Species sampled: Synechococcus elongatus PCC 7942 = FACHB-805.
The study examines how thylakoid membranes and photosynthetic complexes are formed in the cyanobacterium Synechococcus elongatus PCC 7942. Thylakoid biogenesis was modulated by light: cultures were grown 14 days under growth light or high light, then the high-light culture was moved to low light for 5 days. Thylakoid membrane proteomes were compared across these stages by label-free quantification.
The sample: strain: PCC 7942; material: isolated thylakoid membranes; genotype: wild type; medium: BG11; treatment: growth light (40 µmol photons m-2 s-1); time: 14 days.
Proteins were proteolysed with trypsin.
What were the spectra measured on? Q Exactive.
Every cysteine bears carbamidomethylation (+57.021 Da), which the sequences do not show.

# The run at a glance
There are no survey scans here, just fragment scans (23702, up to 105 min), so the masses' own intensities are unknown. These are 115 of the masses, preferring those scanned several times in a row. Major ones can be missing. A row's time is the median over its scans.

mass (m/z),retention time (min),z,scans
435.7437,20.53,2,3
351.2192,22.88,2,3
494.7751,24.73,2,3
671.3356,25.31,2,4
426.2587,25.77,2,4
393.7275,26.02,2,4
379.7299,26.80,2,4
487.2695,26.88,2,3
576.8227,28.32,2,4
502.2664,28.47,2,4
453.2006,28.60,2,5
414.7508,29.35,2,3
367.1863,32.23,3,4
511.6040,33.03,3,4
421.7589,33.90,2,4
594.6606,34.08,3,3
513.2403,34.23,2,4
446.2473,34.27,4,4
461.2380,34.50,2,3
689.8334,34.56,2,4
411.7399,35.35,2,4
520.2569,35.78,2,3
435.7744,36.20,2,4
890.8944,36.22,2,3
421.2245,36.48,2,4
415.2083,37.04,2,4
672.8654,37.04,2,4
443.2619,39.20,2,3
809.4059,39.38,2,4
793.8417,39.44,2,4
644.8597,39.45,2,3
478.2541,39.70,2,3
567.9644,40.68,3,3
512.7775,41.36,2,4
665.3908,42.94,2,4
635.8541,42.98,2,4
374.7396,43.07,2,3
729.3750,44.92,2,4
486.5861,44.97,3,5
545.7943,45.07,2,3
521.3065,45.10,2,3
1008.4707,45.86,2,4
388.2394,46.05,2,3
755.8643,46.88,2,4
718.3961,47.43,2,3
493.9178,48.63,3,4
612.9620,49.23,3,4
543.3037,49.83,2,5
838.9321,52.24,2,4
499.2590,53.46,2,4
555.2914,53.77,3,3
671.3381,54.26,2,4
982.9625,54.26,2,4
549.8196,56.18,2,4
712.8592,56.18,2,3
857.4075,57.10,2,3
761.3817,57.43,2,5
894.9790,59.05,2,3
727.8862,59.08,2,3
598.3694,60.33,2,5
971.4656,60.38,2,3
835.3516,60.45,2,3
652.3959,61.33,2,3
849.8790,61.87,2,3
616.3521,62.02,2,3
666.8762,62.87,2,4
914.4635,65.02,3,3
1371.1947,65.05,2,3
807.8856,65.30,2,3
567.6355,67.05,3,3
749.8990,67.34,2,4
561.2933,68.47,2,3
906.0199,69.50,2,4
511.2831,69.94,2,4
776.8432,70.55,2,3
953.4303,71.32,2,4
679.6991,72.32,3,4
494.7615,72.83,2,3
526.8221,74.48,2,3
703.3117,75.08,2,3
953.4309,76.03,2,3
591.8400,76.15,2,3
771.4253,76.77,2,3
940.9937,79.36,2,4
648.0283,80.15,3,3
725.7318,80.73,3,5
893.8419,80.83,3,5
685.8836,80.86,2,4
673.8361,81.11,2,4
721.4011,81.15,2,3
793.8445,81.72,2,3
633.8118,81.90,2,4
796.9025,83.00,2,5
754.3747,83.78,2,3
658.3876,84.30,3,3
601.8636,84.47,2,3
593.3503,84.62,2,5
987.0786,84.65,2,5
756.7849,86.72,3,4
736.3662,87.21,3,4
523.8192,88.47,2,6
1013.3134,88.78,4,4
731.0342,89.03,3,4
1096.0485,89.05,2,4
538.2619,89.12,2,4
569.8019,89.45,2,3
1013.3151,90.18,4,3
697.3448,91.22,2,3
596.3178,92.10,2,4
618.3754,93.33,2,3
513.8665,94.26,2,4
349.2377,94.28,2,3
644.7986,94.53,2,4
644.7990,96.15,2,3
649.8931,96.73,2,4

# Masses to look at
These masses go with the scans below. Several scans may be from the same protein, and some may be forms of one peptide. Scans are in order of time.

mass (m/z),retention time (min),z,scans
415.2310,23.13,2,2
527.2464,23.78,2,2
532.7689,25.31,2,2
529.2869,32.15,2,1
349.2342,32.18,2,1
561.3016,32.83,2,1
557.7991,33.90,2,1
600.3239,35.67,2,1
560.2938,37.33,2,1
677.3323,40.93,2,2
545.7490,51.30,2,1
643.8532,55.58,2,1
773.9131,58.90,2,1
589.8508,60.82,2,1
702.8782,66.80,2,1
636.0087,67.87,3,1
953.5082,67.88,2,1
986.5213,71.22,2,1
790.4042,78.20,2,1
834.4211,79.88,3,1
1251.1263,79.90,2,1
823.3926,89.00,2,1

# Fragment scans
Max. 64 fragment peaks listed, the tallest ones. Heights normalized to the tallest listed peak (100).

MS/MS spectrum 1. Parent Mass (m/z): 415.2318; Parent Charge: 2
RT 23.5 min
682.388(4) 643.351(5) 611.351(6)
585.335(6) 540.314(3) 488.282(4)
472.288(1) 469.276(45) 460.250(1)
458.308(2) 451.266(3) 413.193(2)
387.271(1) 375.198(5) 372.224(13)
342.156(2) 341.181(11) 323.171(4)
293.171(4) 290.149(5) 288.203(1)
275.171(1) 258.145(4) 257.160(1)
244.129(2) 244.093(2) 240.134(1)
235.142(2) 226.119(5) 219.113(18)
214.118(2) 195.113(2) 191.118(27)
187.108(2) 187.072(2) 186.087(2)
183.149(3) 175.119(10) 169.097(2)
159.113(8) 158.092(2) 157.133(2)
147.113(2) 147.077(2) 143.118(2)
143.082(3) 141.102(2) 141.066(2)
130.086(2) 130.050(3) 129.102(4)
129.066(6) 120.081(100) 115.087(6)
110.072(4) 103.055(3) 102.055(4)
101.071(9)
Peptide: FAAAPPQK, near certain, 99%
Ion assignments:
682.388(4)[y7+] 643.351(5)[n/a] 611.351(6)[y6+]
585.335(6)[n/a] 540.314(3)[y5+] 488.282(4)[n/a]
472.288(1)[n/a] 469.276(45)[y4+] 460.250(1)[n/a]
458.308(2)[n/a] 451.266(3)[y4-H2O+] 413.193(2)[n/a]
387.271(1)[n/a] 375.198(5)[n/a] 372.224(13)[y3+]
342.156(2)[n/a] 341.181(11)[n/a] 323.171(4)[int. PPQ]
293.171(4)[n/a] 290.149(5)[b3+] 288.203(1)[n/a]
275.171(1)[y2+] 258.145(4)[y2-NH3+] 257.160(1)[y2-H2O+]
244.129(2)[n/a] 244.093(2)[n/a] 240.134(1)[int. AAP]
235.142(2)[y4++] 226.119(5)[int. PQ] 219.113(18)[b2+]
214.118(2)[int. AAA] 195.113(2)[int. PP] 191.118(27)[a2+]
187.108(2)[n/a] 187.072(2)[n/a] 186.087(2)[n/a]
183.149(3)[n/a] 175.119(10)[n/a] 169.097(2)[int. AP]
159.113(8)[n/a] 158.092(2)[n/a] 157.133(2)[n/a]
147.113(2)[y1+] 147.077(2)[n/a] 143.118(2)[n/a]
143.082(3)[int. AA] 141.102(2)[int. AP-CO] 141.066(2)[n/a]
130.086(2)[y1-NH3+] 130.050(3)[n/a] 129.102(4)[y1-H2O+]
129.066(6)[n/a] 120.081(100)[imm(F)] 115.087(6)[int. AA-CO]
110.072(4)[n/a] 103.055(3)[n/a] 102.055(4)[n/a]
101.071(9)[imm(Q)]

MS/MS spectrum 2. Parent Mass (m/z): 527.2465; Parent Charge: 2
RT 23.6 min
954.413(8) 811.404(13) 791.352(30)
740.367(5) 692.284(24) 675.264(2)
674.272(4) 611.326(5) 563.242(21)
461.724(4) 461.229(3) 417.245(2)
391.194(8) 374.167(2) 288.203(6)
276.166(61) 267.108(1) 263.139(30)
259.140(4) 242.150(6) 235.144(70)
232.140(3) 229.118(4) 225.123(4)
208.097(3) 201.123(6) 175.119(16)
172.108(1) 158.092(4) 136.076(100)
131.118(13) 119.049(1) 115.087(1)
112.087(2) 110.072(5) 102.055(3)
Peptide: VYVEGDDTR, near certain, 99%
Ion assignments:
954.413(8)[y8+] 811.404(13)[n/a] 791.352(30)[y7+]
740.367(5)[n/a] 692.284(24)[y6+] 675.264(2)[n/a]
674.272(4)[y6-H2O+] 611.326(5)[n/a] 563.242(21)[y5+]
461.724(4)[n/a] 461.229(3)[n/a] 417.245(2)[n/a]
391.194(8)[y3+] 374.167(2)[y3-NH3+] 288.203(6)[n/a]
276.166(61)[y2+] 267.108(1)[n/a] 263.139(30)[b2+]
259.140(4)[y2-NH3+] 242.150(6)[n/a] 235.144(70)[a2+]
232.140(3)[n/a] 229.118(4)[int. VE] 225.123(4)[n/a]
208.097(3)[n/a] 201.123(6)[int. VE-CO] 175.119(16)[y1+]
172.108(1)[n/a] 158.092(4)[y1-NH3+] 136.076(100)[imm(Y)]
131.118(13)[n/a] 119.049(1)[n/a] 115.087(1)[n/a]
112.087(2)[imm(R-NH3)] 110.072(5)[n/a] 102.055(3)[imm(E)]
Further peaks fit a co-eluting peptide: LQAEGHELR/2 at m/z 526.78, with b2+ 242.150, y2+ 288.203, y3+ 417.245, y5+ 611.326, y6+ 740.367, y7+ 811.404

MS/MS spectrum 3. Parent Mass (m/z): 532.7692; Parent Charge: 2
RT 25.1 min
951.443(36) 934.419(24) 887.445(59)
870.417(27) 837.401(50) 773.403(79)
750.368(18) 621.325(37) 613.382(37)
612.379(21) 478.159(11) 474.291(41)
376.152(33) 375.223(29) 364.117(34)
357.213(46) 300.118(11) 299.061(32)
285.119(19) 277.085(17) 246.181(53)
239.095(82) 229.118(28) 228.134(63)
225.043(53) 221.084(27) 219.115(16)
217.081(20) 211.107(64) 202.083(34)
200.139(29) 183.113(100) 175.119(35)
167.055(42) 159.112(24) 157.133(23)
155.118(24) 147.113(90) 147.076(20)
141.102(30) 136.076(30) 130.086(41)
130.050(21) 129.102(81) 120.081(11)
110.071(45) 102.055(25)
Peptide: INSEM[Oxidation]VEVK, near certain, 99%
Ion assignments:
951.443(36)[y8+] 934.419(24)[y8-NH3+] 887.445(59)[y8-CH4SO+]
870.417(27)[n/a] 837.401(50)[y7+] 773.403(79)[y7-CH4SO+]
750.368(18)[y6+] 621.325(37)[y5+] 613.382(37)[n/a]
612.379(21)[n/a] 478.159(11)[int. NSEM[Oxidation]] 474.291(41)[y4+]
376.152(33)[int. EM[Oxidation]V] 375.223(29)[y3+] 364.117(34)[int. SEM[Oxidation]]
357.213(46)[y3-H2O+] 300.118(11)[n/a] 299.061(32)[n/a]
285.119(19)[n/a] 277.085(17)[n/a] 246.181(53)[y2+]
239.095(82)[n/a] 229.118(28)[n/a] 228.134(63)[b2+]
225.043(53)[n/a] 221.084(27)[n/a] 219.115(16)[n/a]
217.081(20)[n/a] 211.107(64)[b2-NH3+] 202.083(34)[n/a]
200.139(29)[a2+] 183.113(100)[n/a] 175.119(35)[n/a]
167.055(42)[n/a] 159.112(24)[n/a] 157.133(23)[n/a]
155.118(24)[n/a] 147.113(90)[y1+] 147.076(20)[n/a]
141.102(30)[n/a] 136.076(30)[n/a] 130.086(41)[y1-NH3+]
130.050(21)[n/a] 129.102(81)[y1-H2O+] 120.081(11)[n/a]
110.071(45)[n/a] 102.055(25)[imm(E)]

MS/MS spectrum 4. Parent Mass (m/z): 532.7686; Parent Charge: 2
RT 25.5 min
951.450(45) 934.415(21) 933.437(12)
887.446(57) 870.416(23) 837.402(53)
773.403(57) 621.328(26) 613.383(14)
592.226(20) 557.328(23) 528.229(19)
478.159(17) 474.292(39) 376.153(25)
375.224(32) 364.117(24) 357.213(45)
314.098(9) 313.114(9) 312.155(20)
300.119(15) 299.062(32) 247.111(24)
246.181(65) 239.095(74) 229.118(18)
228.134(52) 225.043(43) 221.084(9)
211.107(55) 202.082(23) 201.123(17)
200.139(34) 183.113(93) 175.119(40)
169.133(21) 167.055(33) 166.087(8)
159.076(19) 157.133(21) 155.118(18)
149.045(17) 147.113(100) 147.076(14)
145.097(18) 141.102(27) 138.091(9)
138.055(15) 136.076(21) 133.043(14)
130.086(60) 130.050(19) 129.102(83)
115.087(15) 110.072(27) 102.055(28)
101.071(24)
The same precursor as scan 3 and at about the same time. Recurring here: that scan's b2+, y1+, y2+, y3+, y4+, y5+, y7+ and y8+.
Peptide: INSEM[Oxidation]VEVK, near certain, 99%
Ion assignments:
951.450(45)[y8+] 934.415(21)[y8-NH3+] 933.437(12)[y8-H2O+]
887.446(57)[y8-CH4SO+] 870.416(23)[n/a] 837.402(53)[y7+]
773.403(57)[y7-CH4SO+] 621.328(26)[y5+] 613.383(14)[n/a]
592.226(20)[n/a] 557.328(23)[y5-CH4SO+] 528.229(19)[n/a]
478.159(17)[int. NSEM[Oxidation]] 474.292(39)[y4+] 376.153(25)[int. EM[Oxidation]V]
375.224(32)[y3+] 364.117(24)[int. SEM[Oxidation]] 357.213(45)[y3-H2O+]
314.098(9)[n/a] 313.114(9)[n/a] 312.155(20)[n/a]
300.119(15)[n/a] 299.062(32)[n/a] 247.111(24)[n/a]
246.181(65)[y2+] 239.095(74)[n/a] 229.118(18)[n/a]
228.134(52)[b2+] 225.043(43)[n/a] 221.084(9)[n/a]
211.107(55)[b2-NH3+] 202.082(23)[n/a] 201.123(17)[n/a]
200.139(34)[a2+] 183.113(93)[n/a] 175.119(40)[n/a]
169.133(21)[n/a] 167.055(33)[n/a] 166.087(8)[n/a]
159.076(19)[n/a] 157.133(21)[n/a] 155.118(18)[n/a]
149.045(17)[n/a] 147.113(100)[y1+] 147.076(14)[n/a]
145.097(18)[n/a] 141.102(27)[n/a] 138.091(9)[n/a]
138.055(15)[n/a] 136.076(21)[n/a] 133.043(14)[n/a]
130.086(60)[y1-NH3+] 130.050(19)[n/a] 129.102(83)[y1-H2O+]
115.087(15)[n/a] 110.072(27)[n/a] 102.055(28)[imm(E)]
101.071(24)[n/a]

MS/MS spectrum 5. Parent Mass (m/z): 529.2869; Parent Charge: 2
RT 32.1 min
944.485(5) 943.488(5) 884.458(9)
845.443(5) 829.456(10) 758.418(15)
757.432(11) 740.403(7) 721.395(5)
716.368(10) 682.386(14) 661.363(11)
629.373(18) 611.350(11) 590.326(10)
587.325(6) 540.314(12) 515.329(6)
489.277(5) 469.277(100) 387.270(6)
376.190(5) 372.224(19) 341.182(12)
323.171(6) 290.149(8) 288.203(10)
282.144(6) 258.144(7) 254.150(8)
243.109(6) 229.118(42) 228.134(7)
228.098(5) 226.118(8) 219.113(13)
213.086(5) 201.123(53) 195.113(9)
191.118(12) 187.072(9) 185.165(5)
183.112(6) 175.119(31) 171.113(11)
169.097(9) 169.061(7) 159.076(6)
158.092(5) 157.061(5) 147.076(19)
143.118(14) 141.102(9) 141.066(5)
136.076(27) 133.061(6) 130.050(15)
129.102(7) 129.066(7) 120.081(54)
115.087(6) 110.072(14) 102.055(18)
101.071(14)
Relative to scan 1, the neutral mass is about 228.11 Da heavier. Recurring here: that scan's y3+, y4+, y5+, y6+ and y7+.
Peptide: VEFAAAPPQK, near certain, 99%
Ion assignments:
944.485(5)[n/a] 943.488(5)[n/a] 884.458(9)[n/a]
845.443(5)[n/a] 829.456(10)[y8+] 758.418(15)[n/a]
757.432(11)[n/a] 740.403(7)[n/a] 721.395(5)[n/a]
716.368(10)[n/a] 682.386(14)[y7+] 661.363(11)[n/a]
629.373(18)[n/a] 611.350(11)[y6+] 590.326(10)[n/a]
587.325(6)[n/a] 540.314(12)[y5+] 515.329(6)[n/a]
489.277(5)[n/a] 469.277(100)[y4+] 387.270(6)[n/a]
376.190(5)[b3+] 372.224(19)[y3+] 341.182(12)[n/a]
323.171(6)[int. PPQ] 290.149(8)[int. FAA] 288.203(10)[n/a]
282.144(6)[n/a] 258.144(7)[y2-NH3+] 254.150(8)[n/a]
243.109(6)[n/a] 229.118(42)[b2+] 228.134(7)[n/a]
228.098(5)[n/a] 226.118(8)[n/a] 219.113(13)[n/a]
213.086(5)[n/a] 201.123(53)[a2+] 195.113(9)[n/a]
191.118(12)[n/a] 187.072(9)[n/a] 185.165(5)[n/a]
183.112(6)[n/a] 175.119(31)[n/a] 171.113(11)[n/a]
169.097(9)[n/a] 169.061(7)[n/a] 159.076(6)[n/a]
158.092(5)[n/a] 157.061(5)[n/a] 147.076(19)[n/a]
143.118(14)[n/a] 141.102(9)[n/a] 141.066(5)[n/a]
136.076(27)[n/a] 133.061(6)[n/a] 130.050(15)[n/a]
129.102(7)[y1-H2O+] 129.066(7)[n/a] 120.081(54)[imm(F)]
115.087(6)[n/a] 110.072(14)[n/a] 102.055(18)[imm(E)]
101.071(14)[imm(Q)]

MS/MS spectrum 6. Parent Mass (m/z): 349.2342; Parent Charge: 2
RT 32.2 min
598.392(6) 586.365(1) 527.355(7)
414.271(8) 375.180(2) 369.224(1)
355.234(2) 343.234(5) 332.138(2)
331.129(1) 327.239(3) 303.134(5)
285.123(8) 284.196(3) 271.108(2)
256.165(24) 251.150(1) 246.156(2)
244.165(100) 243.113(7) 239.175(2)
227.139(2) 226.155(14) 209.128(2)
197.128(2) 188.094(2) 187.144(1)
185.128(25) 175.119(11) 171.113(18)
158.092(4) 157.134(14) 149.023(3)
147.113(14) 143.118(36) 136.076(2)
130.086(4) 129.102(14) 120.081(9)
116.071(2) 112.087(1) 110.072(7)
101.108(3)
Peptide: VAIAVPK, near certain, 99%
Ion assignments:
598.392(6)[y6+] 586.365(1)[n/a] 527.355(7)[y5+]
414.271(8)[y4+] 375.180(2)[n/a] 369.224(1)[n/a]
355.234(2)[b4+] 343.234(5)[y3+] 332.138(2)[n/a]
331.129(1)[n/a] 327.239(3)[a4+] 303.134(5)[n/a]
285.123(8)[n/a] 284.196(3)[b3+] 271.108(2)[n/a]
256.165(24)[int. AIA] 251.150(1)[n/a] 246.156(2)[n/a]
244.165(100)[y2+] 243.113(7)[n/a] 239.175(2)[n/a]
227.139(2)[y2-NH3+] 226.155(14)[y2-H2O+] 209.128(2)[n/a]
197.128(2)[int. VP] 188.094(2)[n/a] 187.144(1)[n/a]
185.128(25)[int. AI] 175.119(11)[n/a] 171.113(18)[b2+]
158.092(4)[n/a] 157.134(14)[int. AI-CO] 149.023(3)[n/a]
147.113(14)[y1+] 143.118(36)[a2+] 136.076(2)[n/a]
130.086(4)[y1-NH3+] 129.102(14)[y1-H2O+] 120.081(9)[n/a]
116.071(2)[n/a] 112.087(1)[n/a] 110.072(7)[n/a]
101.108(3)[imm(K)]

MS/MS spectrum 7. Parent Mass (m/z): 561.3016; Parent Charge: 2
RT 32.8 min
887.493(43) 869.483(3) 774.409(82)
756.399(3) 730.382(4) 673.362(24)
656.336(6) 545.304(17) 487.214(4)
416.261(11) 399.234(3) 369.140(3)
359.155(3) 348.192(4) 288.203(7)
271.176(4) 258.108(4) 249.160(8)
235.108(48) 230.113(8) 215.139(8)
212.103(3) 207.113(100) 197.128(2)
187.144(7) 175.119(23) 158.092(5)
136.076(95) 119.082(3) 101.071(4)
Peptide: AYITQEQIR, near certain, 99%
Ion assignments:
887.493(43)[y7+] 869.483(3)[y7-H2O+] 774.409(82)[y6+]
756.399(3)[y6-H2O+] 730.382(4)[n/a] 673.362(24)[y5+]
656.336(6)[y5-NH3+] 545.304(17)[y4+] 487.214(4)[int. TQEQ]
416.261(11)[y3+] 399.234(3)[y3-NH3+] 369.140(3)[n/a]
359.155(3)[int. TQE] 348.192(4)[b3+] 288.203(7)[y2+]
271.176(4)[y2-NH3+] 258.108(4)[int. QE] 249.160(8)[n/a]
235.108(48)[b2+] 230.113(8)[int. TQ] 215.139(8)[int. IT]
212.103(3)[int. TQ-H2O] 207.113(100)[a2+] 197.128(2)[int. IT-H2O]
187.144(7)[int. IT-CO] 175.119(23)[y1+] 158.092(5)[y1-NH3+]
136.076(95)[imm(Y)] 119.082(3)[n/a] 101.071(4)[imm(Q)]

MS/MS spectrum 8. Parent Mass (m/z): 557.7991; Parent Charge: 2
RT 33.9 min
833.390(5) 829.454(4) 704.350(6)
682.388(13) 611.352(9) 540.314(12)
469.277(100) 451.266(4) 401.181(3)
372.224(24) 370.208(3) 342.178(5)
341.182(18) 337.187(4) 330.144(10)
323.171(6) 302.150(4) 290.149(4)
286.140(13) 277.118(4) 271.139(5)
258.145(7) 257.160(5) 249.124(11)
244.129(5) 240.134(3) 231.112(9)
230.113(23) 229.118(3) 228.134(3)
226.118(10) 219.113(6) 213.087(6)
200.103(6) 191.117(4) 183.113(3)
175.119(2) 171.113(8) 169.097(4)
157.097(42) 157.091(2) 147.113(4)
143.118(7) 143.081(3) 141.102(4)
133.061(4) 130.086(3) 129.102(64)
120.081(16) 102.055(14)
Relative to scan 5, the neutral mass is about 57.02 Da heavier. The peaks in common include that scan's y3+, y4+, y5+, y6+, y7+ and y8+. Shifted by that mass: scan 5's b2+ to 286.140 (b3+ here).
Peptide: GVEFAAAPPQK, near certain, 99%
Ion assignments:
833.390(5)[n/a] 829.454(4)[y8+] 704.350(6)[n/a]
682.388(13)[y7+] 611.352(9)[y6+] 540.314(12)[y5+]
469.277(100)[y4+] 451.266(4)[y4-H2O+] 401.181(3)[n/a]
372.224(24)[y3+] 370.208(3)[n/a] 342.178(5)[n/a]
341.182(18)[n/a] 337.187(4)[int. AAPP] 330.144(10)[n/a]
323.171(6)[int. PPQ] 302.150(4)[n/a] 290.149(4)[int. FAA]
286.140(13)[b3+] 277.118(4)[int. EF] 271.139(5)[n/a]
258.145(7)[a3+] 257.160(5)[y2-H2O+] 249.124(11)[int. EF-CO]
244.129(5)[n/a] 240.134(3)[int. AAP] 231.112(9)[n/a]
230.113(23)[n/a] 229.118(3)[int. VE] 228.134(3)[n/a]
226.118(10)[int. PQ] 219.113(6)[int. FA] 213.087(6)[n/a]
200.103(6)[n/a] 191.117(4)[int. FA-CO] 183.113(3)[n/a]
175.119(2)[n/a] 171.113(8)[n/a] 169.097(4)[int. AP]
157.097(42)[b2+] 157.091(2)[n/a] 147.113(4)[y1+]
143.118(7)[n/a] 143.081(3)[int. AA] 141.102(4)[int. AP-CO]
133.061(4)[n/a] 130.086(3)[y1-NH3+] 129.102(64)[a2+]
120.081(16)[imm(F)] 102.055(14)[imm(E)]

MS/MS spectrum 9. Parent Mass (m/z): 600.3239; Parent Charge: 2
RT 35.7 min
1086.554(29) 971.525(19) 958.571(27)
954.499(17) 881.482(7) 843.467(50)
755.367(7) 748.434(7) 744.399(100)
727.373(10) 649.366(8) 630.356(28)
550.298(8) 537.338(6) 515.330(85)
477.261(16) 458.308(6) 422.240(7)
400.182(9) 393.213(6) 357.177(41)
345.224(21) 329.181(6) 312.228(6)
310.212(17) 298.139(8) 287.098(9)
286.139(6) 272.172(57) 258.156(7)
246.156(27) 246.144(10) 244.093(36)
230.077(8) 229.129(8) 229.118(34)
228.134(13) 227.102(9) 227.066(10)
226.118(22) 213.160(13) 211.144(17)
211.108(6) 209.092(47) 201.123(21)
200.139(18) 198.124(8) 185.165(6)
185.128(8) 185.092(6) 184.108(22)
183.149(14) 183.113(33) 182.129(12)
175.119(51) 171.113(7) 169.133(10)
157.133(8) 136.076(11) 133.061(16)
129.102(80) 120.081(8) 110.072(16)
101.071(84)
Peptide: IDQVNDGLVAR, near certain, 99%
Ion assignments:
1086.554(29)[y10+] 971.525(19)[y9+] 958.571(27)[n/a]
954.499(17)[n/a] 881.482(7)[n/a] 843.467(50)[y8+]
755.367(7)[n/a] 748.434(7)[n/a] 744.399(100)[y7+]
727.373(10)[y7-NH3+] 649.366(8)[n/a] 630.356(28)[y6+]
550.298(8)[n/a] 537.338(6)[n/a] 515.330(85)[y5+]
477.261(16)[y9-H2O++] 458.308(6)[y4+] 422.240(7)[y8++]
400.182(9)[int. NDGL] 393.213(6)[n/a] 357.177(41)[b3+]
345.224(21)[y3+] 329.181(6)[a3+] 312.228(6)[n/a]
310.212(17)[n/a] 298.139(8)[n/a] 287.098(9)[int. NDG]
286.139(6)[int. DGL] 272.172(57)[n/a] 258.156(7)[n/a]
246.156(27)[y2+] 246.144(10)[n/a] 244.093(36)[int. DQ]
230.077(8)[int. ND] 229.129(8)[y2-NH3+] 229.118(34)[b2+]
228.134(13)[int. QV] 227.102(9)[n/a] 227.066(10)[n/a]
226.118(22)[n/a] 213.160(13)[int. LV] 211.144(17)[n/a]
211.108(6)[b2-H2O+] 209.092(47)[n/a] 201.123(21)[a2+]
200.139(18)[int. QV-CO] 198.124(8)[n/a] 185.165(6)[int. LV-CO]
185.128(8)[n/a] 185.092(6)[n/a] 184.108(22)[n/a]
183.149(14)[n/a] 183.113(33)[n/a] 182.129(12)[n/a]
175.119(51)[y1+] 171.113(7)[int. GL] 169.133(10)[n/a]
157.133(8)[n/a] 136.076(11)[n/a] 133.061(16)[n/a]
129.102(80)[n/a] 120.081(8)[n/a] 110.072(16)[n/a]
101.071(84)[imm(Q)]

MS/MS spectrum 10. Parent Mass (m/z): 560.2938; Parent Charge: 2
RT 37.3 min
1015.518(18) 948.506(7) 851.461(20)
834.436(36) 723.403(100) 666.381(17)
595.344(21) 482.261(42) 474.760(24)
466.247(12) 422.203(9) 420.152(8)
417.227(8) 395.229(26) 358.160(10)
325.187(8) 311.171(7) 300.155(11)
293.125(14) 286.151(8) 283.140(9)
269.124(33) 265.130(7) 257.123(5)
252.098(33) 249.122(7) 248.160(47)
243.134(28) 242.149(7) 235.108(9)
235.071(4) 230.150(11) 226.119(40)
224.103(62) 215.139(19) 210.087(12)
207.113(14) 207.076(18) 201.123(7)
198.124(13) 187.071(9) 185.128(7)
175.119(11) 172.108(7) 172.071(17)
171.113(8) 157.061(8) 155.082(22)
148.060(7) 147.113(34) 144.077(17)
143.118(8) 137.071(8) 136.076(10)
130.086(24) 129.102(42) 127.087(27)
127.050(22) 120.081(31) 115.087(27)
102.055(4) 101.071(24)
Peptide: NGPQGALSFTK, near certain, 99%
Ion assignments:
1015.518(18)[n/a] 948.506(7)[y9+] 851.461(20)[y8+]
834.436(36)[y8-NH3+] 723.403(100)[y7+] 666.381(17)[y6+]
595.344(21)[y5+] 482.261(42)[y4+] 474.760(24)[y9++]
466.247(12)[y9-NH3++] 422.203(9)[n/a] 420.152(8)[n/a]
417.227(8)[y8-H2O++] 395.229(26)[y3+] 358.160(10)[n/a]
325.187(8)[n/a] 311.171(7)[n/a] 300.155(11)[n/a]
293.125(14)[n/a] 286.151(8)[n/a] 283.140(9)[int. GPQ]
269.124(33)[b3+] 265.130(7)[n/a] 257.123(5)[int. QGA]
252.098(33)[b3-NH3+] 249.122(7)[int. FT] 248.160(47)[y2+]
243.134(28)[n/a] 242.149(7)[int. GAL] 235.108(9)[int. SF]
235.071(4)[n/a] 230.150(11)[y2-H2O+] 226.119(40)[int. PQ]
224.103(62)[n/a] 215.139(19)[n/a] 210.087(12)[n/a]
207.113(14)[int. SF-CO] 207.076(18)[n/a] 201.123(7)[int. LS]
198.124(13)[int. PQ-CO] 187.071(9)[n/a] 185.128(7)[int. AL]
175.119(11)[n/a] 172.108(7)[n/a] 172.071(17)[b2+]
171.113(8)[n/a] 157.061(8)[n/a] 155.082(22)[int. GP]
148.060(7)[n/a] 147.113(34)[y1+] 144.077(17)[a2+]
143.118(8)[n/a] 137.071(8)[n/a] 136.076(10)[n/a]
130.086(24)[y1-NH3+] 129.102(42)[y1-H2O+] 127.087(27)[int. GP-CO]
127.050(22)[n/a] 120.081(31)[imm(F)] 115.087(27)[n/a]
102.055(4)[n/a] 101.071(24)[imm(Q)]

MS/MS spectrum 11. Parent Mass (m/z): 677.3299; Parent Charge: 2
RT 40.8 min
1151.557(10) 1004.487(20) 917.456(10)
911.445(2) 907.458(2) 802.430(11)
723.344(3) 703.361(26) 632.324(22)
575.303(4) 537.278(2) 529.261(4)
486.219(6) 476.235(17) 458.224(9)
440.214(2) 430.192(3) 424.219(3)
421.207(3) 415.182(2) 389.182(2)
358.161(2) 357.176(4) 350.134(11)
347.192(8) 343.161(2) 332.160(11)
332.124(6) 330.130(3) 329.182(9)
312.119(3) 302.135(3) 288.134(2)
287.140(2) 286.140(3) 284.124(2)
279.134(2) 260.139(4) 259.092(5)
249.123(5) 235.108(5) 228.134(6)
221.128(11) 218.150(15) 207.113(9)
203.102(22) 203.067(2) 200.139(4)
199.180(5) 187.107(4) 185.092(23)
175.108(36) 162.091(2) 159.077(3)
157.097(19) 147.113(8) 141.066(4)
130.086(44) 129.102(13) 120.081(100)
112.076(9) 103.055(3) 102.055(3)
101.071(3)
Peptide: TTFSDVAGVEEAK, near certain, 99%
Ion assignments:
1151.557(10)[y11+] 1004.487(20)[y10+] 917.456(10)[y9+]
911.445(2)[n/a] 907.458(2)[n/a] 802.430(11)[y8+]
723.344(3)[n/a] 703.361(26)[y7+] 632.324(22)[y6+]
575.303(4)[y5+] 537.278(2)[n/a] 529.261(4)[n/a]
486.219(6)[n/a] 476.235(17)[y4+] 458.224(9)[y4-H2O+]
440.214(2)[n/a] 430.192(3)[n/a] 424.219(3)[n/a]
421.207(3)[n/a] 415.182(2)[int. GVEE] 389.182(2)[n/a]
358.161(2)[int. VEE] 357.176(4)[int. AGVE] 350.134(11)[int. FSD]
347.192(8)[y3+] 343.161(2)[int. DVAG] 332.160(11)[b3-H2O+]
332.124(6)[int. FSD-H2O] 330.130(3)[int. EEA] 329.182(9)[y3-H2O+]
312.119(3)[int. EEA-H2O] 302.135(3)[int. SDV] 288.134(2)[n/a]
287.140(2)[n/a] 286.140(3)[int. DVA] 284.124(2)[int. SDV-H2O]
279.134(2)[n/a] 260.139(4)[n/a] 259.092(5)[int. EE]
249.123(5)[int. TF] 235.108(5)[int. FS] 228.134(6)[int. VAG]
221.128(11)[int. TF-CO] 218.150(15)[y2+] 207.113(9)[int. FS-CO]
203.102(22)[b2+] 203.067(2)[int. SD] 200.139(4)[y2-H2O+]
199.180(5)[n/a] 187.107(4)[n/a] 185.092(23)[b2-H2O+]
175.108(36)[a2+] 162.091(2)[n/a] 159.077(3)[n/a]
157.097(19)[int. GV] 147.113(8)[y1+] 141.066(4)[n/a]
130.086(44)[y1-NH3+] 129.102(13)[y1-H2O+] 120.081(100)[imm(F)]
112.076(9)[n/a] 103.055(3)[n/a] 102.055(3)[imm(E)]
101.071(3)[n/a]

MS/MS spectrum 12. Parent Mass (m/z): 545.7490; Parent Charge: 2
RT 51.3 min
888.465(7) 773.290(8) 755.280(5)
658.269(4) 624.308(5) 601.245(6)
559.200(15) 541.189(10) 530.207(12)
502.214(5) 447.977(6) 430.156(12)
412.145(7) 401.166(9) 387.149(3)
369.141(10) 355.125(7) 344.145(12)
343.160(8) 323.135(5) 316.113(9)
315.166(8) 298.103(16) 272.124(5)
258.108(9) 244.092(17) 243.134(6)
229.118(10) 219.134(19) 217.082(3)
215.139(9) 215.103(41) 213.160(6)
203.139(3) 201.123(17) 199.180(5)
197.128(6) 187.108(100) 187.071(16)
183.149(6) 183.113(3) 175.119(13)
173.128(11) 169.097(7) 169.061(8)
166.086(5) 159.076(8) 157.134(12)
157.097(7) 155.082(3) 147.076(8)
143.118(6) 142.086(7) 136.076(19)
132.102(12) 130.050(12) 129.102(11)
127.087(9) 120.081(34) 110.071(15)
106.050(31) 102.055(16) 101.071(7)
Peptide: DVEGEAGDVLS, near certain, 99%
Ion assignments:
888.465(7)[n/a] 773.290(8)[b8+] 755.280(5)[b8-H2O+]
658.269(4)[b7+] 624.308(5)[n/a] 601.245(6)[b6+]
559.200(15)[n/a] 541.189(10)[n/a] 530.207(12)[b5+]
502.214(5)[a5+] 447.977(6)[n/a] 430.156(12)[n/a]
412.145(7)[n/a] 401.166(9)[b4+] 387.149(3)[int. EGEA]
369.141(10)[n/a] 355.125(7)[n/a] 344.145(12)[b3+]
343.160(8)[int. AGDV] 323.135(5)[n/a] 316.113(9)[int. EGE]
315.166(8)[n/a] 298.103(16)[int. EGE-H2O] 272.124(5)[int. GDV]
258.108(9)[int. GEA] 244.092(17)[int. AGD] 243.134(6)[n/a]
229.118(10)[n/a] 219.134(19)[y2+] 217.082(3)[n/a]
215.139(9)[n/a] 215.103(41)[b2+] 213.160(6)[n/a]
203.139(3)[n/a] 201.123(17)[y2-H2O+] 199.180(5)[n/a]
197.128(6)[n/a] 187.108(100)[a2+] 187.071(16)[n/a]
183.149(6)[n/a] 183.113(3)[n/a] 175.119(13)[n/a]
173.128(11)[n/a] 169.097(7)[n/a] 169.061(8)[n/a]
166.086(5)[n/a] 159.076(8)[n/a] 157.134(12)[n/a]
157.097(7)[n/a] 155.082(3)[n/a] 147.076(8)[n/a]
143.118(6)[n/a] 142.086(7)[n/a] 136.076(19)[n/a]
132.102(12)[n/a] 130.050(12)[n/a] 129.102(11)[n/a]
127.087(9)[n/a] 120.081(34)[n/a] 110.071(15)[n/a]
106.050(31)[y1+] 102.055(16)[imm(E)] 101.071(7)[n/a]

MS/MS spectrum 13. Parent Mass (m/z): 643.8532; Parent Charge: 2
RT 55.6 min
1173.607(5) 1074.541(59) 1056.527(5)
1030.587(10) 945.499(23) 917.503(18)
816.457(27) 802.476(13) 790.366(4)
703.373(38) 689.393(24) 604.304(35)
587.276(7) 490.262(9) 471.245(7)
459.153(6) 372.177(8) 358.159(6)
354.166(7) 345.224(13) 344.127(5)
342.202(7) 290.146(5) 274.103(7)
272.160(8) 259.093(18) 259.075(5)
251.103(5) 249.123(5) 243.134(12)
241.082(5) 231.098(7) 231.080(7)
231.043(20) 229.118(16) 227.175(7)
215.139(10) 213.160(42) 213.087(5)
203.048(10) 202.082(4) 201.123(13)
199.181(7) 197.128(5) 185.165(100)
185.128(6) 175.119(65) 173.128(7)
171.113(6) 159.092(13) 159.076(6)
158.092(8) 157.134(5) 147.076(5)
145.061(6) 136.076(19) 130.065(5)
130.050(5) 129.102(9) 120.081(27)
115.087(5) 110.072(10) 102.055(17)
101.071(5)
Peptide: LVEELVNSLDR, near certain, 99%
Ion assignments:
1173.607(5)[y10+] 1074.541(59)[y9+] 1056.527(5)[y9-H2O+]
1030.587(10)[n/a] 945.499(23)[y8+] 917.503(18)[n/a]
816.457(27)[y7+] 802.476(13)[n/a] 790.366(4)[n/a]
703.373(38)[y6+] 689.393(24)[n/a] 604.304(35)[y5+]
587.276(7)[y5-NH3+] 490.262(9)[y4+] 471.245(7)[b4+]
459.153(6)[n/a] 372.177(8)[int. EEL] 358.159(6)[int. VEE]
354.166(7)[int. EEL-H2O] 345.224(13)[n/a] 344.127(5)[n/a]
342.202(7)[b3+] 290.146(5)[y2+] 274.103(7)[n/a]
272.160(8)[n/a] 259.093(18)[int. EE] 259.075(5)[n/a]
251.103(5)[n/a] 249.123(5)[n/a] 243.134(12)[int. EL]
241.082(5)[int. EE-H2O] 231.098(7)[int. EE-CO] 231.080(7)[n/a]
231.043(20)[n/a] 229.118(16)[int. VE] 227.175(7)[n/a]
215.139(10)[int. EL-CO] 213.160(42)[b2+] 213.087(5)[n/a]
203.048(10)[n/a] 202.082(4)[int. NS] 201.123(13)[int. SL]
199.181(7)[n/a] 197.128(5)[n/a] 185.165(100)[a2+]
185.128(6)[n/a] 175.119(65)[y1+] 173.128(7)[int. SL-CO]
171.113(6)[n/a] 159.092(13)[n/a] 159.076(6)[n/a]
158.092(8)[y1-NH3+] 157.134(5)[n/a] 147.076(5)[n/a]
145.061(6)[n/a] 136.076(19)[n/a] 130.065(5)[n/a]
130.050(5)[n/a] 129.102(9)[n/a] 120.081(27)[n/a]
115.087(5)[n/a] 110.072(10)[n/a] 102.055(17)[imm(E)]
101.071(5)[n/a]

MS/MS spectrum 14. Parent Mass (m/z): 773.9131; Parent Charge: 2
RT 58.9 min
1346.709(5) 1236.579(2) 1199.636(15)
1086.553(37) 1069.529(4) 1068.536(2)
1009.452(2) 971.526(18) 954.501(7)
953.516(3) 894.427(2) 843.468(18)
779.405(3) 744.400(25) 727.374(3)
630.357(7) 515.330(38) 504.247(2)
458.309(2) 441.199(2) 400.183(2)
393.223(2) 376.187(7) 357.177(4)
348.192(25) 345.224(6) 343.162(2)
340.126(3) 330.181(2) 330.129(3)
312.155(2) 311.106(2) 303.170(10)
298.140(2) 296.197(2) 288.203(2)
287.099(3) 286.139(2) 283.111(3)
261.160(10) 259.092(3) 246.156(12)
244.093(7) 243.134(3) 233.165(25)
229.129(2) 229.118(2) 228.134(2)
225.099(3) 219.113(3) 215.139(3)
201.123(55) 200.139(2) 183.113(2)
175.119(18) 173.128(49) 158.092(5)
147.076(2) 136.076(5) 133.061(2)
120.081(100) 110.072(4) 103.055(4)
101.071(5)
Against scan 9, the neutral mass is about 347.18 Da heavier. The peaks in common include scan 9's y3+, y4+, y5+, y6+, y7+, y8+, y9+ and y10+.
Peptide: SLFIDQVNDGLVAR, near certain, 99%
Ion assignments:
1346.709(5)[y12+] 1236.579(2)[n/a] 1199.636(15)[y11+]
1086.553(37)[y10+] 1069.529(4)[y10-NH3+] 1068.536(2)[y10-H2O+]
1009.452(2)[n/a] 971.526(18)[y9+] 954.501(7)[y9-NH3+]
953.516(3)[y9-H2O+] 894.427(2)[n/a] 843.468(18)[y8+]
779.405(3)[n/a] 744.400(25)[y7+] 727.374(3)[y7-NH3+]
630.357(7)[y6+] 515.330(38)[y5+] 504.247(2)[int. FIDQ]
458.309(2)[y4+] 441.199(2)[n/a] 400.183(2)[int. NDGL]
393.223(2)[n/a] 376.187(7)[int. FID] 357.177(4)[int. IDQ]
348.192(25)[b3+] 345.224(6)[y3+] 343.162(2)[int. DQV]
340.126(3)[n/a] 330.181(2)[b3-H2O+] 330.129(3)[n/a]
312.155(2)[n/a] 311.106(2)[n/a] 303.170(10)[n/a]
298.140(2)[n/a] 296.197(2)[n/a] 288.203(2)[n/a]
287.099(3)[int. NDG] 286.139(2)[int. DGL] 283.111(3)[n/a]
261.160(10)[int. LF] 259.092(3)[n/a] 246.156(12)[y2+]
244.093(7)[int. DQ] 243.134(3)[n/a] 233.165(25)[int. LF-CO]
229.129(2)[y2-NH3+] 229.118(2)[int. ID] 228.134(2)[int. QV]
225.099(3)[n/a] 219.113(3)[n/a] 215.139(3)[n/a]
201.123(55)[b2+] 200.139(2)[int. QV-CO] 183.113(2)[b2-H2O+]
175.119(18)[y1+] 173.128(49)[a2+] 158.092(5)[y1-NH3+]
147.076(2)[n/a] 136.076(5)[n/a] 133.061(2)[n/a]
120.081(100)[imm(F)] 110.072(4)[n/a] 103.055(4)[n/a]
101.071(5)[imm(Q)]

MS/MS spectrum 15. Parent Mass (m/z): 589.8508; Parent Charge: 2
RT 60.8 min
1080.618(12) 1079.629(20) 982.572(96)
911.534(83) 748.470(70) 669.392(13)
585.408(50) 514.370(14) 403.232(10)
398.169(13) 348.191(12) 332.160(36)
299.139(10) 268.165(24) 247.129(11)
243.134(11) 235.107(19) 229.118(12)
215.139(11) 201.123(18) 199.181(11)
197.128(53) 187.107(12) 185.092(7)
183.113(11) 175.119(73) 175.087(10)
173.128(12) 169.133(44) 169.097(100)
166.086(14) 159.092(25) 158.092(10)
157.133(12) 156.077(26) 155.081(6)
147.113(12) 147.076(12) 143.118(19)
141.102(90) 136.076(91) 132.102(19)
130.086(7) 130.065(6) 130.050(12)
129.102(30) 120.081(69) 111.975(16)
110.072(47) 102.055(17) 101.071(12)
Peptide: VPAYYALIIR, near certain, 99%
Ion assignments:
1080.618(12)[n/a] 1079.629(20)[y9+] 982.572(96)[y8+]
911.534(83)[y7+] 748.470(70)[y6+] 669.392(13)[n/a]
585.408(50)[y5+] 514.370(14)[y4+] 403.232(10)[n/a]
398.169(13)[int. AYY] 348.191(12)[int. YAL] 332.160(36)[int. PAY]
299.139(10)[n/a] 268.165(24)[b3+] 247.129(11)[n/a]
243.134(11)[n/a] 235.107(19)[int. AY] 229.118(12)[n/a]
215.139(11)[n/a] 201.123(18)[n/a] 199.181(11)[n/a]
197.128(53)[b2+] 187.107(12)[n/a] 185.092(7)[n/a]
183.113(11)[n/a] 175.119(73)[y1+] 175.087(10)[n/a]
173.128(12)[n/a] 169.133(44)[a2+] 169.097(100)[int. PA]
166.086(14)[n/a] 159.092(25)[n/a] 158.092(10)[y1-NH3+]
157.133(12)[n/a] 156.077(26)[n/a] 155.081(6)[n/a]
147.113(12)[n/a] 147.076(12)[n/a] 143.118(19)[n/a]
141.102(90)[int. PA-CO] 136.076(91)[imm(Y)] 132.102(19)[n/a]
130.086(7)[n/a] 130.065(6)[n/a] 130.050(12)[n/a]
129.102(30)[n/a] 120.081(69)[n/a] 111.975(16)[n/a]
110.072(47)[n/a] 102.055(17)[n/a] 101.071(12)[n/a]

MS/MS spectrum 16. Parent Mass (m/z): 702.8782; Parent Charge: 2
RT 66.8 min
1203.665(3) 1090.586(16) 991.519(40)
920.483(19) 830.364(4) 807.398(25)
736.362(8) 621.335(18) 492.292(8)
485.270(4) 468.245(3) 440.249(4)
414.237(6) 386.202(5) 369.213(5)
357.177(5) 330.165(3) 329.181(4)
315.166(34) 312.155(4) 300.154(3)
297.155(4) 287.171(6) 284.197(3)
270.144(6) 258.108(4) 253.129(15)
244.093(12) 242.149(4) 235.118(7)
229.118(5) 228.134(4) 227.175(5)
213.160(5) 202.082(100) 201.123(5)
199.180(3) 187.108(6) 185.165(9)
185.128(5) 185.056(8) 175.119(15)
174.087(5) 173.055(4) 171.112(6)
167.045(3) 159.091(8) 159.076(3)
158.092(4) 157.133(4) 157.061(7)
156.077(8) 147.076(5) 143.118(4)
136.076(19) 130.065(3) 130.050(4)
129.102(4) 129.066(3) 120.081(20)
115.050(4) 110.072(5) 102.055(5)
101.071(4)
Peptide: SNLVAIADEFGLR, near certain, 99%
Ion assignments:
1203.665(3)[y11+] 1090.586(16)[y10+] 991.519(40)[y9+]
920.483(19)[y8+] 830.364(4)[n/a] 807.398(25)[y7+]
736.362(8)[y6+] 621.335(18)[y5+] 492.292(8)[y4+]
485.270(4)[b5+] 468.245(3)[b5-NH3+] 440.249(4)[n/a]
414.237(6)[b4+] 386.202(5)[n/a] 369.213(5)[n/a]
357.177(5)[n/a] 330.165(3)[n/a] 329.181(4)[n/a]
315.166(34)[b3+] 312.155(4)[n/a] 300.154(3)[int. IAD]
297.155(4)[b3-H2O+] 287.171(6)[a3+] 284.197(3)[int. LVA]
270.144(6)[n/a] 258.108(4)[n/a] 253.129(15)[n/a]
244.093(12)[n/a] 242.149(4)[n/a] 235.118(7)[n/a]
229.118(5)[n/a] 228.134(4)[int. NL] 227.175(5)[n/a]
213.160(5)[int. LV] 202.082(100)[b2+] 201.123(5)[n/a]
199.180(3)[n/a] 187.108(6)[n/a] 185.165(9)[int. LV-CO]
185.128(5)[int. AI] 185.056(8)[b2-NH3+] 175.119(15)[y1+]
174.087(5)[a2+] 173.055(4)[n/a] 171.112(6)[int. VA]
167.045(3)[n/a] 159.091(8)[n/a] 159.076(3)[n/a]
158.092(4)[y1-NH3+] 157.133(4)[int. AI-CO] 157.061(7)[n/a]
156.077(8)[n/a] 147.076(5)[n/a] 143.118(4)[int. VA-CO]
136.076(19)[n/a] 130.065(3)[n/a] 130.050(4)[n/a]
129.102(4)[n/a] 129.066(3)[n/a] 120.081(20)[imm(F)]
115.050(4)[n/a] 110.072(5)[n/a] 102.055(5)[imm(E)]
101.071(4)[n/a]

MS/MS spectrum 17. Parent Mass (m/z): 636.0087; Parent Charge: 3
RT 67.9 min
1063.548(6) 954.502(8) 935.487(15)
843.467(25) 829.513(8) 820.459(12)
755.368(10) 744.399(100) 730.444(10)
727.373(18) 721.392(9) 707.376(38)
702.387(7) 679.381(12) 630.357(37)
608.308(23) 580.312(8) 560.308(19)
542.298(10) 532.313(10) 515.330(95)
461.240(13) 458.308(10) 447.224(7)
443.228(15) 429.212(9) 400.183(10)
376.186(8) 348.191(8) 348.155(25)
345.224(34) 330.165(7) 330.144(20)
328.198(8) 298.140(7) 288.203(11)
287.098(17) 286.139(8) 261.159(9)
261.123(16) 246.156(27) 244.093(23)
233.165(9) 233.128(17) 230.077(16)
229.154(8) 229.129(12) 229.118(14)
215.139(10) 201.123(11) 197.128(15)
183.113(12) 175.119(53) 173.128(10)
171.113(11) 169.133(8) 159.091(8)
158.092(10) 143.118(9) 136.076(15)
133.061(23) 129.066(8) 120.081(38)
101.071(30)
Against scan 14, this peptide measures about 359.19 Da heavier. Recurring here: that scan's y1+, y2+, y3+, y4+, y5+, y6+, y7+ and y8+. Moved by the same mass: that scan's b2+ to 560.308 (b5+ here), b3+ to 707.376 (b6+ here).
Peptide: VPYSLFIDQVNDGLVAR, near certain, 99%
Ion assignments:
1063.548(6)[b9+] 954.502(8)[y9-NH3+] 935.487(15)[b8+]
843.467(25)[y8+] 829.513(8)[n/a] 820.459(12)[b7+]
755.368(10)[n/a] 744.399(100)[y7+] 730.444(10)[n/a]
727.373(18)[y7-NH3+] 721.392(9)[y13-H2O++] 707.376(38)[b6+]
702.387(7)[n/a] 679.381(12)[a6+] 630.357(37)[y6+]
608.308(23)[int. PYSLF] 580.312(8)[n/a] 560.308(19)[b5+]
542.298(10)[b5-H2O+] 532.313(10)[a5+] 515.330(95)[y5+]
461.240(13)[int. PYSL] 458.308(10)[y4+] 447.224(7)[b4+]
443.228(15)[n/a] 429.212(9)[b4-H2O+] 400.183(10)[int. NDGL]
376.186(8)[int. FID] 348.191(8)[int. SLF] 348.155(25)[int. PYS]
345.224(34)[y3+] 330.165(7)[n/a] 330.144(20)[int. PYS-H2O]
328.198(8)[y3-NH3+] 298.140(7)[n/a] 288.203(11)[n/a]
287.098(17)[int. NDG] 286.139(8)[int. DGL] 261.159(9)[int. LF]
261.123(16)[int. PY] 246.156(27)[y2+] 244.093(23)[int. DQ]
233.165(9)[int. LF-CO] 233.128(17)[int. PY-CO] 230.077(16)[int. ND]
229.154(8)[n/a] 229.129(12)[y2-NH3+] 229.118(14)[int. ID]
215.139(10)[n/a] 201.123(11)[int. SL] 197.128(15)[b2+]
183.113(12)[int. SL-H2O] 175.119(53)[y1+] 173.128(10)[int. SL-CO]
171.113(11)[int. GL] 169.133(8)[a2+] 159.091(8)[n/a]
158.092(10)[y1-NH3+] 143.118(9)[int. GL-CO] 136.076(15)[imm(Y)]
133.061(23)[n/a] 129.066(8)[n/a] 120.081(38)[imm(F)]
101.071(30)[imm(Q)]

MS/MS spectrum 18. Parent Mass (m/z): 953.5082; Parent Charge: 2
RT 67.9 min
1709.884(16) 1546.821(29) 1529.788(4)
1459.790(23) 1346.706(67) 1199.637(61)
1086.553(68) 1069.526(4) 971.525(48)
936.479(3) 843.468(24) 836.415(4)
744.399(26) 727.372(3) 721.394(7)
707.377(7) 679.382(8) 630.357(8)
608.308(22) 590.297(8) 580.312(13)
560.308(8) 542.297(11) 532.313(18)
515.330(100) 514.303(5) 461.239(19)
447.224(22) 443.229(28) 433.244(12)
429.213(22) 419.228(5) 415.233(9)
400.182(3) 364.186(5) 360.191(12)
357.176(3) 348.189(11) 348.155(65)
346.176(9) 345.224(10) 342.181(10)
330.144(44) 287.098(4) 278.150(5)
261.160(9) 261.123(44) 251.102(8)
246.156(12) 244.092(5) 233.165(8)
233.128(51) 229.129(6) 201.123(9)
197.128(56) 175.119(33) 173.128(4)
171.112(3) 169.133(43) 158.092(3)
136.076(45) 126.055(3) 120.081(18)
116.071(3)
Same neutral mass as scan 17, in a different charge state and at about the same time. Recurring here: scan 17's b6+, y1+, y2+, y3+, y5+, y6+, y7+ and y8+.
Peptide: VPYSLFIDQVNDGLVAR, near certain, 99%
Ion assignments:
1709.884(16)[y15+] 1546.821(29)[y14+] 1529.788(4)[y14-NH3+]
1459.790(23)[y13+] 1346.706(67)[y12+] 1199.637(61)[y11+]
1086.553(68)[y10+] 1069.526(4)[y10-NH3+] 971.525(48)[y9+]
936.479(3)[n/a] 843.468(24)[y8+] 836.415(4)[n/a]
744.399(26)[y7+] 727.372(3)[y7-NH3+] 721.394(7)[y13-H2O++]
707.377(7)[b6+] 679.382(8)[a6+] 630.357(8)[y6+]
608.308(22)[int. PYSLF] 590.297(8)[n/a] 580.312(13)[n/a]
560.308(8)[b5+] 542.297(11)[b5-H2O+] 532.313(18)[a5+]
515.330(100)[y5+] 514.303(5)[n/a] 461.239(19)[int. PYSL]
447.224(22)[b4+] 443.229(28)[n/a] 433.244(12)[n/a]
429.213(22)[b4-H2O+] 419.228(5)[a4+] 415.233(9)[n/a]
400.182(3)[int. NDGL] 364.186(5)[int. YSL] 360.191(12)[b3+]
357.176(3)[int. IDQ] 348.189(11)[int. SLF] 348.155(65)[int. PYS]
346.176(9)[int. YSL-H2O] 345.224(10)[y3+] 342.181(10)[b3-H2O+]
330.144(44)[int. PYS-H2O] 287.098(4)[int. NDG] 278.150(5)[n/a]
261.160(9)[int. LF] 261.123(44)[int. PY] 251.102(8)[int. YS]
246.156(12)[y2+] 244.092(5)[int. DQ] 233.165(8)[int. LF-CO]
233.128(51)[int. PY-CO] 229.129(6)[y2-NH3+] 201.123(9)[int. SL]
197.128(56)[b2+] 175.119(33)[y1+] 173.128(4)[int. SL-CO]
171.112(3)[int. GL] 169.133(43)[a2+] 158.092(3)[y1-NH3+]
136.076(45)[imm(Y)] 126.055(3)[n/a] 120.081(18)[imm(F)]
116.071(3)[n/a]

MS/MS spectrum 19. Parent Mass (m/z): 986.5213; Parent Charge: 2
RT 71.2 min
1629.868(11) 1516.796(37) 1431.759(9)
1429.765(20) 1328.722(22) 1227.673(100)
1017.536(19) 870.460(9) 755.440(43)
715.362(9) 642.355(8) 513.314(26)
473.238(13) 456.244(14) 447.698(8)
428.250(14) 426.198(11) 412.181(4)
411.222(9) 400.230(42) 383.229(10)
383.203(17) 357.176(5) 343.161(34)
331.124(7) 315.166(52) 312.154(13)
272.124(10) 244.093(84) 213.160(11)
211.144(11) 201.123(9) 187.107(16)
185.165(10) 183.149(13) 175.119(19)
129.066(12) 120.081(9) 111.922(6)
Peptide: AGDVLSTTPIFDLELPQR, near certain, 99%
Ion assignments:
1629.868(11)[n/a] 1516.796(37)[y13+] 1431.759(9)[n/a]
1429.765(20)[y12+] 1328.722(22)[y11+] 1227.673(100)[y10+]
1017.536(19)[y8+] 870.460(9)[y7+] 755.440(43)[y6+]
715.362(9)[int. PIFDLE] 642.355(8)[y5+] 513.314(26)[y4+]
473.238(13)[int. PIFD] 456.244(14)[b5+] 447.698(8)[n/a]
428.250(14)[a5+] 426.198(11)[n/a] 412.181(4)[n/a]
411.222(9)[n/a] 400.230(42)[y3+] 383.229(10)[n/a]
383.203(17)[y3-NH3+] 357.176(5)[n/a] 343.161(34)[b4+]
331.124(7)[n/a] 315.166(52)[a4+] 312.154(13)[n/a]
272.124(10)[int. GDV] 244.093(84)[b3+] 213.160(11)[int. VL]
211.144(11)[int. PI] 201.123(9)[int. LS] 187.107(16)[n/a]
185.165(10)[int. VL-CO] 183.149(13)[int. PI-CO] 175.119(19)[y1+]
129.066(12)[b2+] 120.081(9)[imm(F)] 111.922(6)[n/a]

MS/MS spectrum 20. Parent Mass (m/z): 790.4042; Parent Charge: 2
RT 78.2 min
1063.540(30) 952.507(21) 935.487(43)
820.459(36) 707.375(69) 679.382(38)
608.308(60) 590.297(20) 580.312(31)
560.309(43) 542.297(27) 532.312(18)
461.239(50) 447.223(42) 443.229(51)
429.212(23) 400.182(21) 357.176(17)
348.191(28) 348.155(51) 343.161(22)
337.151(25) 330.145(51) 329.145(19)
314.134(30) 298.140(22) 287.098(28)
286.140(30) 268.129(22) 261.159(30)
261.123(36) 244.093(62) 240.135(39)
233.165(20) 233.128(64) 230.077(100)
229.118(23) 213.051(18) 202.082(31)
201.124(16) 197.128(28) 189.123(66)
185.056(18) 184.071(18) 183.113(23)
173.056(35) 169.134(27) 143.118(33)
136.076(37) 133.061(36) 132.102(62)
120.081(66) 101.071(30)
Relative to scan 18, the neutral mass is about 326.21 Da lighter. Recurring here: scan 18's b2+, b4+, b5+ and b6+. Moved by the same mass: scan 18's y5+ to 189.123 (y2+ here).
Peptide: VPYSLFIDQVNDGL, near certain, 99%
Ion assignments:
1063.540(30)[b9+] 952.507(21)[n/a] 935.487(43)[b8+]
820.459(36)[b7+] 707.375(69)[b6+] 679.382(38)[a6+]
608.308(60)[int. PYSLF] 590.297(20)[n/a] 580.312(31)[n/a]
560.309(43)[b5+] 542.297(27)[b5-H2O+] 532.312(18)[a5+]
461.239(50)[int. PYSL] 447.223(42)[b4+] 443.229(51)[n/a]
429.212(23)[b4-H2O+] 400.182(21)[y4-H2O+] 357.176(17)[int. IDQ]
348.191(28)[int. SLF] 348.155(51)[int. PYS] 343.161(22)[int. DQV]
337.151(25)[n/a] 330.145(51)[int. PYS-H2O] 329.145(19)[int. VND]
314.134(30)[n/a] 298.140(22)[n/a] 287.098(28)[int. NDG]
286.140(30)[y3-H2O+] 268.129(22)[n/a] 261.159(30)[n/a]
261.123(36)[n/a] 244.093(62)[n/a] 240.135(39)[n/a]
233.165(20)[n/a] 233.128(64)[n/a] 230.077(100)[n/a]
229.118(23)[n/a] 213.051(18)[n/a] 202.082(31)[n/a]
201.124(16)[n/a] 197.128(28)[b2+] 189.123(66)[y2+]
185.056(18)[n/a] 184.071(18)[n/a] 183.113(23)[n/a]
173.056(35)[n/a] 169.134(27)[a2+] 143.118(33)[n/a]
136.076(37)[imm(Y)] 133.061(36)[n/a] 132.102(62)[y1+]
120.081(66)[imm(F)] 101.071(30)[imm(Q)]

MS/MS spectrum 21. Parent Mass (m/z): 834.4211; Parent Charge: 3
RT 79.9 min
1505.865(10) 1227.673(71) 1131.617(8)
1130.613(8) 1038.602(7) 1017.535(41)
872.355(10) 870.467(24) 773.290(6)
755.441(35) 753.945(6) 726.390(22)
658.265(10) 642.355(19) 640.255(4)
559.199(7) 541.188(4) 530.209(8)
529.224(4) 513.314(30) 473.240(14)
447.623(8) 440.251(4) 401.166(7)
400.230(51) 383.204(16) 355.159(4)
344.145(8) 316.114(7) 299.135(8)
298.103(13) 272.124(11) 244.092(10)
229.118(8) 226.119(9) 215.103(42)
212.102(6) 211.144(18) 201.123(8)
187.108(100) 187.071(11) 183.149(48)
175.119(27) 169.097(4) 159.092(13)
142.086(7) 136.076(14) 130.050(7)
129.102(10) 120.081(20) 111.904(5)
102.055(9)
Compared with scan 19, the neutral mass is about 529.21 Da heavier. Shared peaks include scan 19's y1+, y3+, y4+, y5+, y6+, y7+, y8+ and y10+. Moved by the same mass: that scan's b2+ to 658.265 (b7+ here), b3+ to 773.290 (b8+ here), b4+ to 872.355 (b9+ here).
Peptide: DVEGEAGDVLSTTPIFDLELPQR, near certain, 99%
Ion assignments:
1505.865(10)[n/a] 1227.673(71)[y10+] 1131.617(8)[y9+ 13C]
1130.613(8)[y9+] 1038.602(7)[n/a] 1017.535(41)[y8+]
872.355(10)[b9+] 870.467(24)[y7+] 773.290(6)[b8+]
755.441(35)[y6+] 753.945(6)[n/a] 726.390(22)[n/a]
658.265(10)[b7+] 642.355(19)[y5+] 640.255(4)[b7-H2O+]
559.199(7)[n/a] 541.188(4)[n/a] 530.209(8)[b5+]
529.224(4)[n/a] 513.314(30)[y4+] 473.240(14)[int. PIFD]
447.623(8)[n/a] 440.251(4)[n/a] 401.166(7)[b4+]
400.230(51)[y3+] 383.204(16)[y3-NH3+] 355.159(4)[n/a]
344.145(8)[b3+] 316.114(7)[int. EGE] 299.135(8)[n/a]
298.103(13)[int. EGE-H2O] 272.124(11)[int. GDV] 244.092(10)[int. AGD]
229.118(8)[int. VE] 226.119(9)[int. PQ] 215.103(42)[b2+]
212.102(6)[n/a] 211.144(18)[int. PI] 201.123(8)[int. LS]
187.108(100)[a2+] 187.071(11)[int. EG] 183.149(48)[int. PI-CO]
175.119(27)[y1+] 169.097(4)[n/a] 159.092(13)[n/a]
142.086(7)[n/a] 136.076(14)[n/a] 130.050(7)[n/a]
129.102(10)[n/a] 120.081(20)[imm(F)] 111.904(5)[n/a]
102.055(9)[imm(E)]

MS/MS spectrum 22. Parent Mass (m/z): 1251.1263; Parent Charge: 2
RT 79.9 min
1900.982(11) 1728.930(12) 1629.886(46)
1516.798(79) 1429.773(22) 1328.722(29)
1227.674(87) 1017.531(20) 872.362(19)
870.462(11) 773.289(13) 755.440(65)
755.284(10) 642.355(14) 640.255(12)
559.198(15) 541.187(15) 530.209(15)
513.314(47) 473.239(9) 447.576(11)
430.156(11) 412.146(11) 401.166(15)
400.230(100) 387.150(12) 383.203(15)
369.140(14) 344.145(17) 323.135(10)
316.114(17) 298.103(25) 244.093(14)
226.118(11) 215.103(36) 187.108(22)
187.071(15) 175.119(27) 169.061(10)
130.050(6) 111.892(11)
The same neutral mass as scan 21, at another charge and at about the same time. Recurring here: that scan's y1+, y3+, y4+, y5+, y6+, y7+, y8+ and y10+.
Peptide: DVEGEAGDVLSTTPIFDLELPQR, near certain, 99%
Ion assignments:
1900.982(11)[y17+] 1728.930(12)[n/a] 1629.886(46)[y14+]
1516.798(79)[y13+] 1429.773(22)[y12+] 1328.722(29)[y11+]
1227.674(87)[y10+] 1017.531(20)[y8+] 872.362(19)[b9+]
870.462(11)[y7+] 773.289(13)[b8+] 755.440(65)[y6+]
755.284(10)[b8-H2O+] 642.355(14)[y5+] 640.255(12)[b7-H2O+]
559.198(15)[n/a] 541.187(15)[n/a] 530.209(15)[b5+]
513.314(47)[y4+] 473.239(9)[int. PIFD] 447.576(11)[n/a]
430.156(11)[n/a] 412.146(11)[n/a] 401.166(15)[b4+]
400.230(100)[y3+] 387.150(12)[int. EGEA] 383.203(15)[y3-NH3+]
369.140(14)[n/a] 344.145(17)[b3+] 323.135(10)[n/a]
316.114(17)[int. EGE] 298.103(25)[int. EGE-H2O] 244.093(14)[int. AGD]
226.118(11)[int. PQ] 215.103(36)[b2+] 187.108(22)[a2+]
187.071(15)[int. EG] 175.119(27)[y1+] 169.061(10)[int. EG-H2O]
130.050(6)[n/a] 111.892(11)[n/a]

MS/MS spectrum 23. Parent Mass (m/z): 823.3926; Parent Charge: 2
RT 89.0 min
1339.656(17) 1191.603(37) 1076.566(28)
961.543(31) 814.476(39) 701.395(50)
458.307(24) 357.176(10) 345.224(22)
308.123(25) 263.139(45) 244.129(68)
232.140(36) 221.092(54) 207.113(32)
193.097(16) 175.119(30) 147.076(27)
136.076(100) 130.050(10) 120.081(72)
Peptide: YGSFDDFINELLGR, very likely, 90%
Ion assignments:
1339.656(17)[n/a] 1191.603(37)[y10+] 1076.566(28)[y9+]
961.543(31)[y8+] 814.476(39)[y7+] 701.395(50)[y6+]
458.307(24)[y4+] 357.176(10)[int. INE] 345.224(22)[y3+]
308.123(25)[b3+] 263.139(45)[n/a] 244.129(68)[n/a]
232.140(36)[y2+] 221.092(54)[b2+] 207.113(32)[n/a]
193.097(16)[a2+] 175.119(30)[y1+] 147.076(27)[n/a]
136.076(100)[imm(Y)] 130.050(10)[n/a] 120.081(72)[imm(F)]

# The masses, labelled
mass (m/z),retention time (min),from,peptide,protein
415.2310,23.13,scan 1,FAAAPPQK,ftsH
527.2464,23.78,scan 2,VYVEGDDTR,ftsH
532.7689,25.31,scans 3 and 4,INSEM[Oxidation]VEVK,Heat shock protein DnaJ-like (Q31MA0)
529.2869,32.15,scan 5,VEFAAAPPQK,ftsH
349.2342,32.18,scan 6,VAIAVPK,Heat shock protein DnaJ-like (Q31MA0)
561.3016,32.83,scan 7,AYITQEQIR,ftsH
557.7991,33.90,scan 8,GVEFAAAPPQK,ftsH
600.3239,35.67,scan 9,IDQVNDGLVAR,ftsH
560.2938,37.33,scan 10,NGPQGALSFTK,ftsH
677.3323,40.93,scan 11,TTFSDVAGVEEAK,ftsH
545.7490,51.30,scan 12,DVEGEAGDVLS,ftsH
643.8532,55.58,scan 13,LVEELVNSLDR,Protein kinase domain-containing protein (Q31MB1)
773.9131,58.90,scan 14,SLFIDQVNDGLVAR,ftsH
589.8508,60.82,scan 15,VPAYYALIIR,Protein kinase domain-containing protein (Q31MB1)
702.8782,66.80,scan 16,SNLVAIADEFGLR,Protein kinase domain-containing protein (Q31MB1)
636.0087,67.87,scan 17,VPYSLFIDQVNDGLVAR,ftsH
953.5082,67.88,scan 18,VPYSLFIDQVNDGLVAR,ftsH
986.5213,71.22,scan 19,AGDVLSTTPIFDLELPQR,ftsH
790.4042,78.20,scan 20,VPYSLFIDQVNDGL,ftsH
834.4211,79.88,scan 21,DVEGEAGDVLSTTPIFDLELPQR,ftsH
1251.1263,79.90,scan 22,DVEGEAGDVLSTTPIFDLELPQR,ftsH
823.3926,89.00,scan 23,YGSFDDFINELLGR,Heat shock protein DnaJ-like (Q31MA0)

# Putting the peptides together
- Scans 1, 2, 5, 7, 8, 9, 10, 11, 12, 14, 17, 18, 19, 20, 21 and 22: 14 peptides of ATP-dependent zinc metalloprotease FtsH (ftsH, Q31NM5). These scans cover residues 44-69, 74-96, 101-111, 142-152 and 157-178 of its 623 residues.
- Scans 3, 4, 6 and 23: 3 peptides of Heat shock protein DnaJ-like (Synpcc7942_1789, Q31MA0). These scans cover residues 100-113, 174-182 and 290-296 of its 326 residues.
- Scans 13, 15 and 16: 3 peptides of Protein kinase domain-containing protein (Synpcc7942_1778, Q31MB1). These scans cover residues 200-212, 407-416 and 511-521 of its 619 residues.